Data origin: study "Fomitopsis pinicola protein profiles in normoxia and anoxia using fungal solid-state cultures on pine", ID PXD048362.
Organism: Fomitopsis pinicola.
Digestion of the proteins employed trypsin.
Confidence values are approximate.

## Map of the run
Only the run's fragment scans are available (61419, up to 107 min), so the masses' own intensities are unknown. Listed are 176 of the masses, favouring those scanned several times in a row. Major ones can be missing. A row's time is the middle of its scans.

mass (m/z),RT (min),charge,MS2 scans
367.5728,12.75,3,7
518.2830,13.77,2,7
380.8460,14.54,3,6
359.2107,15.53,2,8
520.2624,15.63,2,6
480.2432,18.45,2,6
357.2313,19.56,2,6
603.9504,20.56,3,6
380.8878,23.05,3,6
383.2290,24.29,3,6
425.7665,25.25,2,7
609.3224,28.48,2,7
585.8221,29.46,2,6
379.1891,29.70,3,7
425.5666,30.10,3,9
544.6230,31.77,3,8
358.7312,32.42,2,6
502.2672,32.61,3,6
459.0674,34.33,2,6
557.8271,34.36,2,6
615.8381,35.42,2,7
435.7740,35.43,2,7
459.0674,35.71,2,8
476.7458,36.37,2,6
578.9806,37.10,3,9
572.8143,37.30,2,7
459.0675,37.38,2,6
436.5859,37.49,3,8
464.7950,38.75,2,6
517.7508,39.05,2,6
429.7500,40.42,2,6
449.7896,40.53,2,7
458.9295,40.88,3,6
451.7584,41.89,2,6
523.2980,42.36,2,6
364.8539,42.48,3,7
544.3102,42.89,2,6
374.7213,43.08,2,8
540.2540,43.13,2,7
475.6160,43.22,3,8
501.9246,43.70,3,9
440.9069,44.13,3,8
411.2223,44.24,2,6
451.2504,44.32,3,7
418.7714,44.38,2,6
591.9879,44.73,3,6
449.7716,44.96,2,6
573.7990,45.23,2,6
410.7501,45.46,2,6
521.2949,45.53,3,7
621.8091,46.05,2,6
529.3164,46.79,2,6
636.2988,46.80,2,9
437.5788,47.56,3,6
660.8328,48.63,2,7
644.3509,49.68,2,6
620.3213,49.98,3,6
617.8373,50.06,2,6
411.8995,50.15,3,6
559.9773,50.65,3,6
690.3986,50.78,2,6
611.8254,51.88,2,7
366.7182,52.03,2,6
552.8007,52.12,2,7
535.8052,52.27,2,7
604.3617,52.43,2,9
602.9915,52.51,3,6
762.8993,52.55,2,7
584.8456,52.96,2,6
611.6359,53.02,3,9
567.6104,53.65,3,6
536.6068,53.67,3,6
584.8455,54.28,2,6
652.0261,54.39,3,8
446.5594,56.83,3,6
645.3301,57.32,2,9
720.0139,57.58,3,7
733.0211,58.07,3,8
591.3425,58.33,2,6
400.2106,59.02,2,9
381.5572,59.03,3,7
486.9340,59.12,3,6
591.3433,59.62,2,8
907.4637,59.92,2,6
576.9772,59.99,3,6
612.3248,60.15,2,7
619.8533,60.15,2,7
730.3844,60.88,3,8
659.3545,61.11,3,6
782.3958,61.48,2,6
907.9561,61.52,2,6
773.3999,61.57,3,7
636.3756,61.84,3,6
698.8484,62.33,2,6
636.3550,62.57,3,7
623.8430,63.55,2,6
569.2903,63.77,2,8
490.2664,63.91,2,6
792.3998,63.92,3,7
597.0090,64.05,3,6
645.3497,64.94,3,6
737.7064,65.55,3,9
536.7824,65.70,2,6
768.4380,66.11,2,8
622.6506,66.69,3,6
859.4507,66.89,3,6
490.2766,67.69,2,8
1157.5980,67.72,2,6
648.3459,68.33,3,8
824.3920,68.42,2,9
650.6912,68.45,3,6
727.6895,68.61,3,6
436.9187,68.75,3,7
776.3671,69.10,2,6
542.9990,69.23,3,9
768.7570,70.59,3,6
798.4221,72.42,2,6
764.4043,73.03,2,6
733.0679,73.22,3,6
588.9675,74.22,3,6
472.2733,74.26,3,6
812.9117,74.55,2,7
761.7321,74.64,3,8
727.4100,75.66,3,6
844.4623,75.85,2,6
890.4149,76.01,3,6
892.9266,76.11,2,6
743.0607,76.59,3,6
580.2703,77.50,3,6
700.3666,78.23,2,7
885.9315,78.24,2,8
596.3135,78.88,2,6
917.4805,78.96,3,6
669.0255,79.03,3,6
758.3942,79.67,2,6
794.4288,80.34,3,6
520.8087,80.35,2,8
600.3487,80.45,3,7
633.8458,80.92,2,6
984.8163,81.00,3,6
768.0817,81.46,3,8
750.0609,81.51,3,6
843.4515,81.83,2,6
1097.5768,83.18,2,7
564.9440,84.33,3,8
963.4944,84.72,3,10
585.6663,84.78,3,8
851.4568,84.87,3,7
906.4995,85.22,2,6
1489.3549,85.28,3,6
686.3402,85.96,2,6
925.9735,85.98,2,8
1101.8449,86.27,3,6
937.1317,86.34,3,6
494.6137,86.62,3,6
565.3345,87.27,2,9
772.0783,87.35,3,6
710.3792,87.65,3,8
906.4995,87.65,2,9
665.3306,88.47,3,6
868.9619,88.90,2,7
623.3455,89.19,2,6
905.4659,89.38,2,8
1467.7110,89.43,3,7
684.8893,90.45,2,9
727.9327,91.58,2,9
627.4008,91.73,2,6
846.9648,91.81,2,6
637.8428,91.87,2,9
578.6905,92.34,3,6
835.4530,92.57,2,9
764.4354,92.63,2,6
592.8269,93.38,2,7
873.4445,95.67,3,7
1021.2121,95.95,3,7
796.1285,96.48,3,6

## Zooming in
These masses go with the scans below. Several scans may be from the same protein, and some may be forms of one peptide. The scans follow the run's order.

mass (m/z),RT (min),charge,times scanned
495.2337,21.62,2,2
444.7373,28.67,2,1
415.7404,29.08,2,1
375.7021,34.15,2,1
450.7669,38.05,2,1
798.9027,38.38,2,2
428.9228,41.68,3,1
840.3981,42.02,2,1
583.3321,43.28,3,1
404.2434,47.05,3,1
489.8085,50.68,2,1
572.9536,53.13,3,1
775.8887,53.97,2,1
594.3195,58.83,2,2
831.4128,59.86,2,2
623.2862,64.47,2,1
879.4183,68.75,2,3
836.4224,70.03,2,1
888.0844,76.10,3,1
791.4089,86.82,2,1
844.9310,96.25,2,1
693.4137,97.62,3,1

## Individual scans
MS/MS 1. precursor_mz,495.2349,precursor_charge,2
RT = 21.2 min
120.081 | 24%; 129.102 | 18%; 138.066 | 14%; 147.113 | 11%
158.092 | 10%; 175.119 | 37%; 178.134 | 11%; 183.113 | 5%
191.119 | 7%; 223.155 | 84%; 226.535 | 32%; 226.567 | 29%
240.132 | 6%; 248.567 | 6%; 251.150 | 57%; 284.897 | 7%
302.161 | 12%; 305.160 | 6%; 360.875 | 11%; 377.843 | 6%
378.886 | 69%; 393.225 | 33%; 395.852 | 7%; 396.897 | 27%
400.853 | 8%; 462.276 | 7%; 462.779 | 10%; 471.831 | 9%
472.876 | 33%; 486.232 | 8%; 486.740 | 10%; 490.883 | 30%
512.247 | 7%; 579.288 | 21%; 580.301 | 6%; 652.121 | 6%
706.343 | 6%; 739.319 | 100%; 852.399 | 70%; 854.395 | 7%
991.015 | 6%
Putative peptide: HLC(cam)ADAFR (confidence 99%)
From: Metallo-dependent hydrolase (DAEQUDRAFT_746782, A0A165MRY3, Daedalea quercina)
Peak assignments:
- y1, 175.12
- y3, 393.23
- y5, 579.29
- y6, 739.32
- y7, 852.40
- b2, 251.15
- y1-NH3, 158.09
- y2-NH3, 305.16
- a2, 223.16
- precursor-H2O++, 486.23
- immonium F, 120.08

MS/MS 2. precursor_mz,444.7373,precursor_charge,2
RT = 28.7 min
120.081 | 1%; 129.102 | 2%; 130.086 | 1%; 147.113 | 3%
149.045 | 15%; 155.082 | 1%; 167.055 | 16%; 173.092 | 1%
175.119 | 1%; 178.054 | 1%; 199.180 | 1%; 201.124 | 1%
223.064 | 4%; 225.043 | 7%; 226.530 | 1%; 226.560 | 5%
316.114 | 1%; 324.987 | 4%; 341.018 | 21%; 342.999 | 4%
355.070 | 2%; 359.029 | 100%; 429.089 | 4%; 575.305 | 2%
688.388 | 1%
Putative peptide: EALDEAIK (confidence 90%)
From: Methionine aminopeptidase (FOMPIDRAFT_1026862, S8ESV3, Fomitopsis schrenkii)
Peak assignments:
- y1, 147.11
- y5, 575.31
- y6, 688.39
- y1-H2O, 129.10
- y1-NH3, 130.09
- a2, 173.09

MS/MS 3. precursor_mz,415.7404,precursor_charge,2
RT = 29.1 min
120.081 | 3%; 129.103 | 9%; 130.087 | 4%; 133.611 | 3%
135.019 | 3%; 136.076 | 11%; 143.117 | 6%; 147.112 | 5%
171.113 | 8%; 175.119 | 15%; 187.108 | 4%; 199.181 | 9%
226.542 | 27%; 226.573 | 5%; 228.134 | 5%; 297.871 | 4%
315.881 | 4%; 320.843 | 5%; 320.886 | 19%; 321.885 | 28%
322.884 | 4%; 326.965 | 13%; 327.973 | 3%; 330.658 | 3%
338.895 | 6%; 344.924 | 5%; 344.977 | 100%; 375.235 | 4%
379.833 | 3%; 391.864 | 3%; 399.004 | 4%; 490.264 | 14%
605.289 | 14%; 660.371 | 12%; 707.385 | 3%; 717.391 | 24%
Putative peptide: LGGLTVDR (confidence 80%)
From: assimilatory sulfite reductase (NADPH) (FOMPIDRAFT_1059065, S8EE30, Fomitopsis schrenkii), if the peptide is right
Peak assignments:
- y1, 175.12
- y4, 490.26
- y6, 660.37
- y7, 717.39
- b2, 171.11
- b3, 228.13
- a2, 143.12

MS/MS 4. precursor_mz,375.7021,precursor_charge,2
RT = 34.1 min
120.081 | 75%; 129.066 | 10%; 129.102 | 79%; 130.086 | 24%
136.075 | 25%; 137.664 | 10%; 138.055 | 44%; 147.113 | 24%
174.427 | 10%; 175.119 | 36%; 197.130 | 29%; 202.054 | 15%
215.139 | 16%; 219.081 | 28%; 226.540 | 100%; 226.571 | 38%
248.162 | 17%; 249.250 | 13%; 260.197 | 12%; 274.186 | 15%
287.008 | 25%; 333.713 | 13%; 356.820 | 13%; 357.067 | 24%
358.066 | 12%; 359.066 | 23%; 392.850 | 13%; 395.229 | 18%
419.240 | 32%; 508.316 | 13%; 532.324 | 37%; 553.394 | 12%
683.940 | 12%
Putative peptide: none found

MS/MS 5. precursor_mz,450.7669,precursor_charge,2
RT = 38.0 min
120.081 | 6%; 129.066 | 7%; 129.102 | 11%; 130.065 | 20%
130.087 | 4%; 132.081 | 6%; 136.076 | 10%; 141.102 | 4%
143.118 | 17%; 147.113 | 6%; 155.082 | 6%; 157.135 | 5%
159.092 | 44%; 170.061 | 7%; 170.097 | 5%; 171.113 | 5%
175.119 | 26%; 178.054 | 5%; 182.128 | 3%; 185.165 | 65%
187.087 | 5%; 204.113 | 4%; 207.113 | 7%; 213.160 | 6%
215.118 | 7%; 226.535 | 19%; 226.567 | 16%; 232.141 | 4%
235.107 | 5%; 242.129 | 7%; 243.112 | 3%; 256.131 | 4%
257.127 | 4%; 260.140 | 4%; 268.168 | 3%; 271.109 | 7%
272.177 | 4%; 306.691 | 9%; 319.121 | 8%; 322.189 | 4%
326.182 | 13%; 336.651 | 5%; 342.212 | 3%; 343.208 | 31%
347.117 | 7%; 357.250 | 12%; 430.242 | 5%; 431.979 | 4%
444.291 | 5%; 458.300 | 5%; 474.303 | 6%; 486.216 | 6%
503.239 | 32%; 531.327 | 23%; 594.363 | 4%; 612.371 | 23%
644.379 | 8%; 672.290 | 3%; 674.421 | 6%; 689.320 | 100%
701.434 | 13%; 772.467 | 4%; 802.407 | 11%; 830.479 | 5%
Putative peptide: AGAGLSLVGR (confidence 90%)
From: assimilatory sulfite reductase (NADPH) (FOMPIDRAFT_1059065, S8EE30, Fomitopsis schrenkii)
Peak assignments:
- y1, 175.12
- y2, 232.14
- y4, 444.29
- y5, 531.33
- y7, 701.43
- y8, 772.47
- b2, 129.07
- b4, 257.13
- y2-NH3, 215.12
- y7-H2O++, 342.21
Apparently also in the isolation window: VIWC(cam)PAR [z=2] - b2 213.16, y3 343.21, y4 503.24, y5 689.32, y6 802.41

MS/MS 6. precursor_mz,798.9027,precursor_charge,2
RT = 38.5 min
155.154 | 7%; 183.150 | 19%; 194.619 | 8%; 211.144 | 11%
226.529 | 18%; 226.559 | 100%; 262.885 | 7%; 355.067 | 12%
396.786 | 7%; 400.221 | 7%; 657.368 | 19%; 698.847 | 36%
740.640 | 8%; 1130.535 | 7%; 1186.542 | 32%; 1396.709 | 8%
Putative peptide: VTPLGGGQDDGPTINR (confidence 60%)
From: galacturonan 1,4-alpha-galacturonidase (FOMPIDRAFT_101707, S8DSM3, Fomitopsis schrenkii), if the peptide is right
Peak assignments:
- y6, 657.37
- y12, 1186.54
- y14, 1396.71
- y14++, 698.85

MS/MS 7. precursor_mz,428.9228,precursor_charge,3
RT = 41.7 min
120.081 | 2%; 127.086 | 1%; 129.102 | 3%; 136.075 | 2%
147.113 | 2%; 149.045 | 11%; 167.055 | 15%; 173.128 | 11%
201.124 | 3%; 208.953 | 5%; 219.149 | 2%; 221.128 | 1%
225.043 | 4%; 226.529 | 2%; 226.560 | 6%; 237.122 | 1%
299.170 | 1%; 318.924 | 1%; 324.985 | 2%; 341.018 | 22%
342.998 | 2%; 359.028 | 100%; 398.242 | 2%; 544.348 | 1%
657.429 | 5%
Putative peptide: no reliable match

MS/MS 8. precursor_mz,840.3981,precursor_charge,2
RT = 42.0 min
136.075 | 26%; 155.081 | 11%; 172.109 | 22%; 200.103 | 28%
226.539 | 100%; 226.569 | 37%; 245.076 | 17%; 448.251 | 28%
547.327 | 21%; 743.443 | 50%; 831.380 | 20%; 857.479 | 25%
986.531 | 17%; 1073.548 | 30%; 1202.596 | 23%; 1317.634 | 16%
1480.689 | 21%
Putative peptide: QAYDESENPVVSSVR (confidence 99%)
From: Mitochondrial import inner membrane translocase subunit TIM44 (FOMPIDRAFT_1121152, S8ECS0, Fomitopsis schrenkii)
Peak assignments:
- y4, 448.25
- y5, 547.33
- y7, 743.44
- y8, 857.48
- y9, 986.53
- y10, 1073.55
- y11, 1202.60
- y12, 1317.63
- y13, 1480.69
- b2, 200.10
- a2, 172.11
- precursor-H2O++, 831.38
- DE internal, 245.08
- immonium Y, 136.08

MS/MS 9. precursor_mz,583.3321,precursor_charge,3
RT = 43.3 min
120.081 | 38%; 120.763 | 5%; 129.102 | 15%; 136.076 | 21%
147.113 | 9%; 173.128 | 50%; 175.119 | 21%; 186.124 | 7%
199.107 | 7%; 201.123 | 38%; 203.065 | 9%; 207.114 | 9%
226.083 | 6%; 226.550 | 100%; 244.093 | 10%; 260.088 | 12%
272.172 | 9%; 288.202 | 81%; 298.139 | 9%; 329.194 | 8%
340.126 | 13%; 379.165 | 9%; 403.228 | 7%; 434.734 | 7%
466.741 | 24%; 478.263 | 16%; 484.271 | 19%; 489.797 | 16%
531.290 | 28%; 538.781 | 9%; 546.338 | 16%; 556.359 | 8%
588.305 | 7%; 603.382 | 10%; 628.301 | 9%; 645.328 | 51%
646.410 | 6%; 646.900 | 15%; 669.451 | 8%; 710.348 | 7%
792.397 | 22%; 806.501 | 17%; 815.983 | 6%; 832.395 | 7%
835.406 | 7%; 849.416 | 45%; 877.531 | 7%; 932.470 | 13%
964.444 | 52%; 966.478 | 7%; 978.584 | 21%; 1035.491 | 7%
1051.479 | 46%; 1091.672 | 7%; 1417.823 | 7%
Putative peptide: ENNVSIITAHVVK(me)GPR (confidence 65%)
From: Metallo-dependent hydrolase (DAEQUDRAFT_746782, A0A165MRY3, Daedalea quercina), if the peptide is right
Peak assignments:
- y1, 175.12
- y2, 272.17
- y3, 329.19
- y7, 806.50
- y8, 877.53
- y9, 978.58
- y9++, 489.80
- y10, 1091.67
- y10++, 546.34
- b2, 244.09
- b2-H2O, 226.08
- b3-H2O, 340.13

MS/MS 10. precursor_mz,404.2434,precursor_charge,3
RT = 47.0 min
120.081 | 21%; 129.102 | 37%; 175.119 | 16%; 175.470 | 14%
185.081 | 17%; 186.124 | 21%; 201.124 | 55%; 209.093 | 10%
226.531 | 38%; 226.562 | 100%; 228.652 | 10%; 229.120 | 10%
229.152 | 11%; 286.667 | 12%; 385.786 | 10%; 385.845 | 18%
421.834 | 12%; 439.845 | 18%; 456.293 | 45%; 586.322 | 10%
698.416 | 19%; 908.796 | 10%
Putative peptide: DIGKVIEPIAR (confidence 40%) or DLGKVIEPIAR (confidence 40%)
From: Methionine aminopeptidase (FOMPIDRAFT_1026862, S8ESV3, Fomitopsis schrenkii)
Peak assignments, assuming the first:
- y1, 175.12
- y4, 456.29
- y4++, 228.65
- y6, 698.42
- b2, 229.12
- a2, 201.12

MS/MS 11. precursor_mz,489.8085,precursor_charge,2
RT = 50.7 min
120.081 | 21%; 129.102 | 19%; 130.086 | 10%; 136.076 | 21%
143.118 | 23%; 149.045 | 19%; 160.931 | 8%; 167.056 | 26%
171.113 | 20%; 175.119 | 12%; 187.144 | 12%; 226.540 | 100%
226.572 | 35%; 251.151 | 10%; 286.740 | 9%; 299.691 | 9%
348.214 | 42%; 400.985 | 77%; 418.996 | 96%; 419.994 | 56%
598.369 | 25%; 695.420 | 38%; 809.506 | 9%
Putative peptide: AVLPPLVNR (confidence 90%)
From: COX15-CtaA-domain-containing protein (FOMPIDRAFT_1025588, S8DRI2, Fomitopsis schrenkii)
Peak assignments:
- y1, 175.12
- y5, 598.37
- y6, 695.42
- y6++, 348.21
- b2, 171.11
- a2, 143.12

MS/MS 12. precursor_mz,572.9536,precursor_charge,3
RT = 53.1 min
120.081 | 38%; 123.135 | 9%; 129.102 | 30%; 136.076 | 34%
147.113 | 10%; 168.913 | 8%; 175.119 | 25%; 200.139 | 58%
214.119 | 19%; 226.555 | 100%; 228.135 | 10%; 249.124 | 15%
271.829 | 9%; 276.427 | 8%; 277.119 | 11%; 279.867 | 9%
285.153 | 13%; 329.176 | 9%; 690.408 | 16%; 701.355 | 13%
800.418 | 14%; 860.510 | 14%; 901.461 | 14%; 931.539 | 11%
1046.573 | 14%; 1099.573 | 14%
Putative peptide: NIFENPTTVQFNHR (confidence 90%)
From: COX15-CtaA-domain-containing protein (FOMPIDRAFT_1025588, S8DRI2, Fomitopsis schrenkii)
Peak assignments:
- y1, 175.12
- y5, 701.36
- y6, 800.42
- y7, 901.46
- y9, 1099.57
- b2, 228.14
- a2, 200.14
- immonium F, 120.08

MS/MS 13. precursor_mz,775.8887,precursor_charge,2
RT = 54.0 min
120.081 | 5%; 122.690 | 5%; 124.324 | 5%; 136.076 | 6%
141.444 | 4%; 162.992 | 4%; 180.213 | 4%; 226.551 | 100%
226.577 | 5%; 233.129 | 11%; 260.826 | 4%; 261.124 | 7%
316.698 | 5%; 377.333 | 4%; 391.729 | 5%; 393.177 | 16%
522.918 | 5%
Putative peptide: no confident match

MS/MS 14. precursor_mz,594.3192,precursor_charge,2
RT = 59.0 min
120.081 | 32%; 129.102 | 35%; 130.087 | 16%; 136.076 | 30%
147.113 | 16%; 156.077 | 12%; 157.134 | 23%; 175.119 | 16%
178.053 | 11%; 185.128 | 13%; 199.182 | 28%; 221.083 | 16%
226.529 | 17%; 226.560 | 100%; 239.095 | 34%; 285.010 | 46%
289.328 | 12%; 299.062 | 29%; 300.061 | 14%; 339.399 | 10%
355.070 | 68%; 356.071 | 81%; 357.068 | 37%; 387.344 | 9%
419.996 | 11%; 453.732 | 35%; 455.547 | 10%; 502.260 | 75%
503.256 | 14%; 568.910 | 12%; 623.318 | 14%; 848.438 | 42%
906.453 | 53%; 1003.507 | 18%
Putative peptide: LAPPADELFSK (confidence 70%)
From: COX15-CtaA-domain-containing protein (FOMPIDRAFT_1025588, S8DRI2, Fomitopsis schrenkii), if the peptide is right
Peak assignments:
- y1, 147.11
- y8, 906.45
- y8++, 453.73
- y9, 1003.51
- y9++, 502.26
- b2, 185.13
- y1-H2O, 129.10
- y1-NH3, 130.09
- a2, 157.13
- immonium F, 120.08

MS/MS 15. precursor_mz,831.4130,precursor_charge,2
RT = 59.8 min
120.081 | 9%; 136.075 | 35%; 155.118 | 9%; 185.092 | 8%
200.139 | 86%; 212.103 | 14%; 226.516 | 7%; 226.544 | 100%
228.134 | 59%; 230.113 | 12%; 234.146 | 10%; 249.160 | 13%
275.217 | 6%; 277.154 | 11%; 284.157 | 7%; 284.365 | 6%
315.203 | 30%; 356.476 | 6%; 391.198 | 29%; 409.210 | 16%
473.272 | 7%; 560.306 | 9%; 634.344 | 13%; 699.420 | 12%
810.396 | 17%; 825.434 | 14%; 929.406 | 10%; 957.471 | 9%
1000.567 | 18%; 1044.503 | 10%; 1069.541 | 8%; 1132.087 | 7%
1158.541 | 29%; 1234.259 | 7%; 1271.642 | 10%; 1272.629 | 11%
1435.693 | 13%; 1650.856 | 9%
Putative peptide: NIYINSFSYSSAPAK (confidence 99%)
From: galacturonan 1,4-alpha-galacturonidase (FOMPIDRAFT_101707, S8DSM3, Fomitopsis schrenkii)
Peak assignments:
- y3, 315.20
- y5, 473.27
- y6, 560.31
- y8, 810.40
- y9, 957.47
- y10, 1044.50
- y11, 1158.54
- y12, 1271.64
- b2, 228.13
- b3, 391.20
- a2, 200.14
- IY-CO internal, 249.16
- IY internal, 277.15
- immonium F, 120.08
- immonium Y, 136.08

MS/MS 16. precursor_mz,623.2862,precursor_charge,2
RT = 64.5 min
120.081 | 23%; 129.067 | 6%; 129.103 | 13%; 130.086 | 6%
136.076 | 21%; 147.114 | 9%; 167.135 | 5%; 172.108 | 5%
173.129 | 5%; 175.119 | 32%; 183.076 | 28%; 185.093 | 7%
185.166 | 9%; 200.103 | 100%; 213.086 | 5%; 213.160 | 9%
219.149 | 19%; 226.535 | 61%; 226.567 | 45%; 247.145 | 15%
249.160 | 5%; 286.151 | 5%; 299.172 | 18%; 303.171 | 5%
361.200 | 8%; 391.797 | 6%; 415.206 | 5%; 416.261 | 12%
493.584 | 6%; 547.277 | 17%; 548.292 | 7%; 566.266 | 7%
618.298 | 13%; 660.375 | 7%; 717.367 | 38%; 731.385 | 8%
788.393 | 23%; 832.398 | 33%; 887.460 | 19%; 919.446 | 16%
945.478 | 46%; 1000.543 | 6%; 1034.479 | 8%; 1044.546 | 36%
Putative peptide: NPDGSDIWWR (confidence 90%)
From: COX15-CtaA-domain-containing protein (FOMPIDRAFT_1025588, S8DRI2, Fomitopsis schrenkii)
Peak assignments:
- y1, 175.12
- y2, 361.20
- y3, 547.28
- y7, 919.45
- y8, 1034.48
- y9++, 566.27
Apparently also in the isolation window: AQVLDWDLQR [z=2] - b2 200.10, b3 299.17, y3 416.26, y5 717.37, y6 832.40, y7 945.48, y8 1044.55

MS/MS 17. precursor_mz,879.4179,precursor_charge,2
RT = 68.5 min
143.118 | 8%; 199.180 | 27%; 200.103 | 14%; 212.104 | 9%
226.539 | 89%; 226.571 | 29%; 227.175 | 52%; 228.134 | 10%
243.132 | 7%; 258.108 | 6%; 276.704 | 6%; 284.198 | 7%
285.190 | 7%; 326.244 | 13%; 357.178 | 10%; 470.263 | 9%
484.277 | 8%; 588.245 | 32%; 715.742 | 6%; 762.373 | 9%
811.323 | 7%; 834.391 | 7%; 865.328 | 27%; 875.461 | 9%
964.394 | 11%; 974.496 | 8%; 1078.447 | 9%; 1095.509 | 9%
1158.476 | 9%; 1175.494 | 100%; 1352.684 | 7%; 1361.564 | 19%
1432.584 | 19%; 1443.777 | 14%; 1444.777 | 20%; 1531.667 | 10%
Putative peptide: not identified

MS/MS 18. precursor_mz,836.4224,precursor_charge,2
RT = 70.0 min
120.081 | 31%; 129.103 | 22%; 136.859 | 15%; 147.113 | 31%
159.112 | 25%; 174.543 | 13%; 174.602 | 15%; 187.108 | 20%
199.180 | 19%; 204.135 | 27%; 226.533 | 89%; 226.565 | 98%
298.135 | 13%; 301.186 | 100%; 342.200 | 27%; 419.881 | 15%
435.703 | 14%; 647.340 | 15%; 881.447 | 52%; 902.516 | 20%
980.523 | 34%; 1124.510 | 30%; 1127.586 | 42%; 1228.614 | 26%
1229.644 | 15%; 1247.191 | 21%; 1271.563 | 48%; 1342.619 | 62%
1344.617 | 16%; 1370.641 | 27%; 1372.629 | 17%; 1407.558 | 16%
Putative peptide: SVEQTFVSFNSISAR (confidence 90%)
From: assimilatory sulfite reductase (NADPH) (FOMPIDRAFT_1059065, S8EE30, Fomitopsis schrenkii)
Peak assignments:
- y6, 647.34
- y8, 881.45
- y9, 980.52
- y10, 1127.59
- y11, 1228.61
- b2, 187.11
- b3-H2O, 298.14
- a2, 159.11
- immonium F, 120.08

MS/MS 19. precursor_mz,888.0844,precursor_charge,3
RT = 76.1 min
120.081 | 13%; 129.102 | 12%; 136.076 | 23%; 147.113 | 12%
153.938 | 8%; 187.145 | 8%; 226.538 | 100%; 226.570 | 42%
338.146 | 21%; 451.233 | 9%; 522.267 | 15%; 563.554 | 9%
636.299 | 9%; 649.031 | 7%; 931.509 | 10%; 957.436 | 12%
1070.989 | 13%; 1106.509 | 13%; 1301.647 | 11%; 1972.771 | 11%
Putative peptide: (ac)-ASHLANIFGTEQDRVNC(cam)SFYYK (confidence 90%)
From: RNA-binding domain-containing protein (DAEQUDRAFT_686321, A0A165SJ78, Daedalea quercina)
Peak assignments:
- y1, 147.11
- y15++, 957.44
- y17++, 1070.99
- y18++, 1106.51
- b3, 338.15
- b4, 451.23
- b5, 522.27
- y1-H2O, 129.10
- immonium F, 120.08
- immonium Y, 136.08

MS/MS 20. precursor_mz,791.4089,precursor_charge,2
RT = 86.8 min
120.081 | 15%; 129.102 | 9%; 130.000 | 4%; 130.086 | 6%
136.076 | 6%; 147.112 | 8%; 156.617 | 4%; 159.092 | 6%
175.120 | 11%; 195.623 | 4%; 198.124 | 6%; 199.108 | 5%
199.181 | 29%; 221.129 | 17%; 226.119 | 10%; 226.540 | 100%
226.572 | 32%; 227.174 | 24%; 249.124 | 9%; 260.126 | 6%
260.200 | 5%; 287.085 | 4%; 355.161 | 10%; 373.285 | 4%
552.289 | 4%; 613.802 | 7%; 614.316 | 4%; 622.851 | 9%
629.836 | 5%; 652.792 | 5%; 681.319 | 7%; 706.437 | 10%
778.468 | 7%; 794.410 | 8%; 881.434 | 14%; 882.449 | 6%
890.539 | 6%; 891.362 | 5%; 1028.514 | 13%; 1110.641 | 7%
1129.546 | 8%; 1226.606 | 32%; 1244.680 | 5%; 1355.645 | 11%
Putative peptide: LLEPTFSLETFER (confidence 99%)
From: Mitochondrial import inner membrane translocase subunit TIM44 (FOMPIDRAFT_1121152, S8ECS0, Fomitopsis schrenkii)
Peak assignments:
- y1, 175.12
- y5, 681.32
- y6, 794.41
- y7, 881.43
- y8, 1028.51
- y9, 1129.55
- y10, 1226.61
- y10++, 613.80
- y11, 1355.65
- b2, 227.17
- a2, 199.18
- immonium F, 120.08

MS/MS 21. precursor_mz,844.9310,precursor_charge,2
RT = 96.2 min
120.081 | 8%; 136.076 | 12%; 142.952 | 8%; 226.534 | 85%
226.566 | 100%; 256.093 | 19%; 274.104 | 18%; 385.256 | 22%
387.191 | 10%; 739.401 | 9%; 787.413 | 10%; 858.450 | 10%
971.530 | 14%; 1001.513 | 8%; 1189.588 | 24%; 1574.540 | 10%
Putative peptide: DSALISMLATGEDPLR (confidence 90%)
From: COP9 signalosome complex subunit 3 (FOMPIDRAFT_1136078, S8DL47, Fomitopsis schrenkii)
Peak assignments:
- y3, 385.26
- y8, 858.45
- y9, 971.53
- y15++, 787.41
- b3, 274.10
- b4, 387.19
- b12, 1189.59
- b3-H2O, 256.09

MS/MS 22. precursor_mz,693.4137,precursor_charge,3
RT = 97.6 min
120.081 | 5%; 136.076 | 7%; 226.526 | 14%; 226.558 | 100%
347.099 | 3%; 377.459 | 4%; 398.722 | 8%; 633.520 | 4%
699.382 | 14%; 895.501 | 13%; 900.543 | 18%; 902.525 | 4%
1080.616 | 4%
Putative peptide: HYTLALPVLAVPITTIDLK (confidence 60%)
From: COP9 signalosome complex subunit 3 (FOMPIDRAFT_1136078, S8DL47, Fomitopsis schrenkii), if the peptide is right
Peak assignments:
- y8, 900.54
- b6, 699.38
- b7++, 398.72
- b8, 895.50
- immonium Y, 136.08

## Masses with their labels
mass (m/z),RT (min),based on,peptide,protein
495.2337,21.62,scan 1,HLC(cam)ADAFR,Metallo-dependent hydrolase (A0A165MRY3)
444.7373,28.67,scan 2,EALDEAIK,Methionine aminopeptidase (S8ESV3)
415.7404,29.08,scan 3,LGGLTVDR (uncertain),"assimilatory sulfite reductase (NADPH) (S8EE30), if the peptide is right"
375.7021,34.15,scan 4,not assigned,-
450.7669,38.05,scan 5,AGAGLSLVGR,assimilatory sulfite reductase (NADPH) (S8EE30)
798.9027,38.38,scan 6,VTPLGGGQDDGPTINR (uncertain),"galacturonan 1,4-alpha-galacturonidase (S8DSM3), if the peptide is right"
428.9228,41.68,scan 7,not assigned,-
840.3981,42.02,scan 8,QAYDESENPVVSSVR,Mitochondrial import inner membrane translocase subunit TIM44 (S8ECS0)
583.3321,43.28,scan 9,ENNVSIITAHVVK(me)GPR (uncertain),"Metallo-dependent hydrolase (A0A165MRY3), if the peptide is right"
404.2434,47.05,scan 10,DIGKVIEPIAR (I or L uncertain),Methionine aminopeptidase (S8ESV3)
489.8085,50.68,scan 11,AVLPPLVNR,COX15-CtaA-domain-containing protein (S8DRI2)
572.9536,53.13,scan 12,NIFENPTTVQFNHR,COX15-CtaA-domain-containing protein (S8DRI2)
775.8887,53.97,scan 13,not assigned,-
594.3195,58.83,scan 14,LAPPADELFSK (uncertain),"COX15-CtaA-domain-containing protein (S8DRI2), if the peptide is right"
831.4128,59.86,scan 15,NIYINSFSYSSAPAK,"galacturonan 1,4-alpha-galacturonidase (S8DSM3)"
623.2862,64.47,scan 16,NPDGSDIWWR,COX15-CtaA-domain-containing protein (S8DRI2)
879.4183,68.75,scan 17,not assigned,-
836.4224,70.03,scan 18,SVEQTFVSFNSISAR,assimilatory sulfite reductase (NADPH) (S8EE30)
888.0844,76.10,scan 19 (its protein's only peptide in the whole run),(ac)-ASHLANIFGTEQDRVNC(cam)SFYYK,RNA-binding domain-containing protein (A0A165SJ78) (rests on one peptide)
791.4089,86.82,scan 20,LLEPTFSLETFER,Mitochondrial import inner membrane translocase subunit TIM44 (S8ECS0)
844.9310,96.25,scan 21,DSALISMLATGEDPLR,COP9 signalosome complex subunit 3 (S8DL47)
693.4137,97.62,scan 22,HYTLALPVLAVPITTIDLK (uncertain),"COP9 signalosome complex subunit 3 (S8DL47), if the peptide is right"

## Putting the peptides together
- Scans 2 and 10: 2 peptides of Methionine aminopeptidase (FOMPIDRAFT_1026862, S8ESV3, Fomitopsis schrenkii). These scans cover residues 256-263 and 273-283 of its 385 residues.
- Scans 5 and 18: 2 peptides of assimilatory sulfite reductase (NADPH) (FOMPIDRAFT_1059065, S8EE30, Fomitopsis schrenkii). These scans cover residues 92-101 and 399-413 of its 1061 residues. Scan 3 may belong here too.
- Scans 8 and 20: 2 peptides of Mitochondrial import inner membrane translocase subunit TIM44 (FOMPIDRAFT_1121152, S8ECS0, Fomitopsis schrenkii). These scans cover residues 270-284 and 308-320 of its 459 residues.
- Scans 11, 12 and 16: 3 peptides of COX15-CtaA-domain-containing protein (FOMPIDRAFT_1025588, S8DRI2, Fomitopsis schrenkii). These scans cover residues 375-398 and 422-430 of its 503 residues. Scan 14 may belong here too.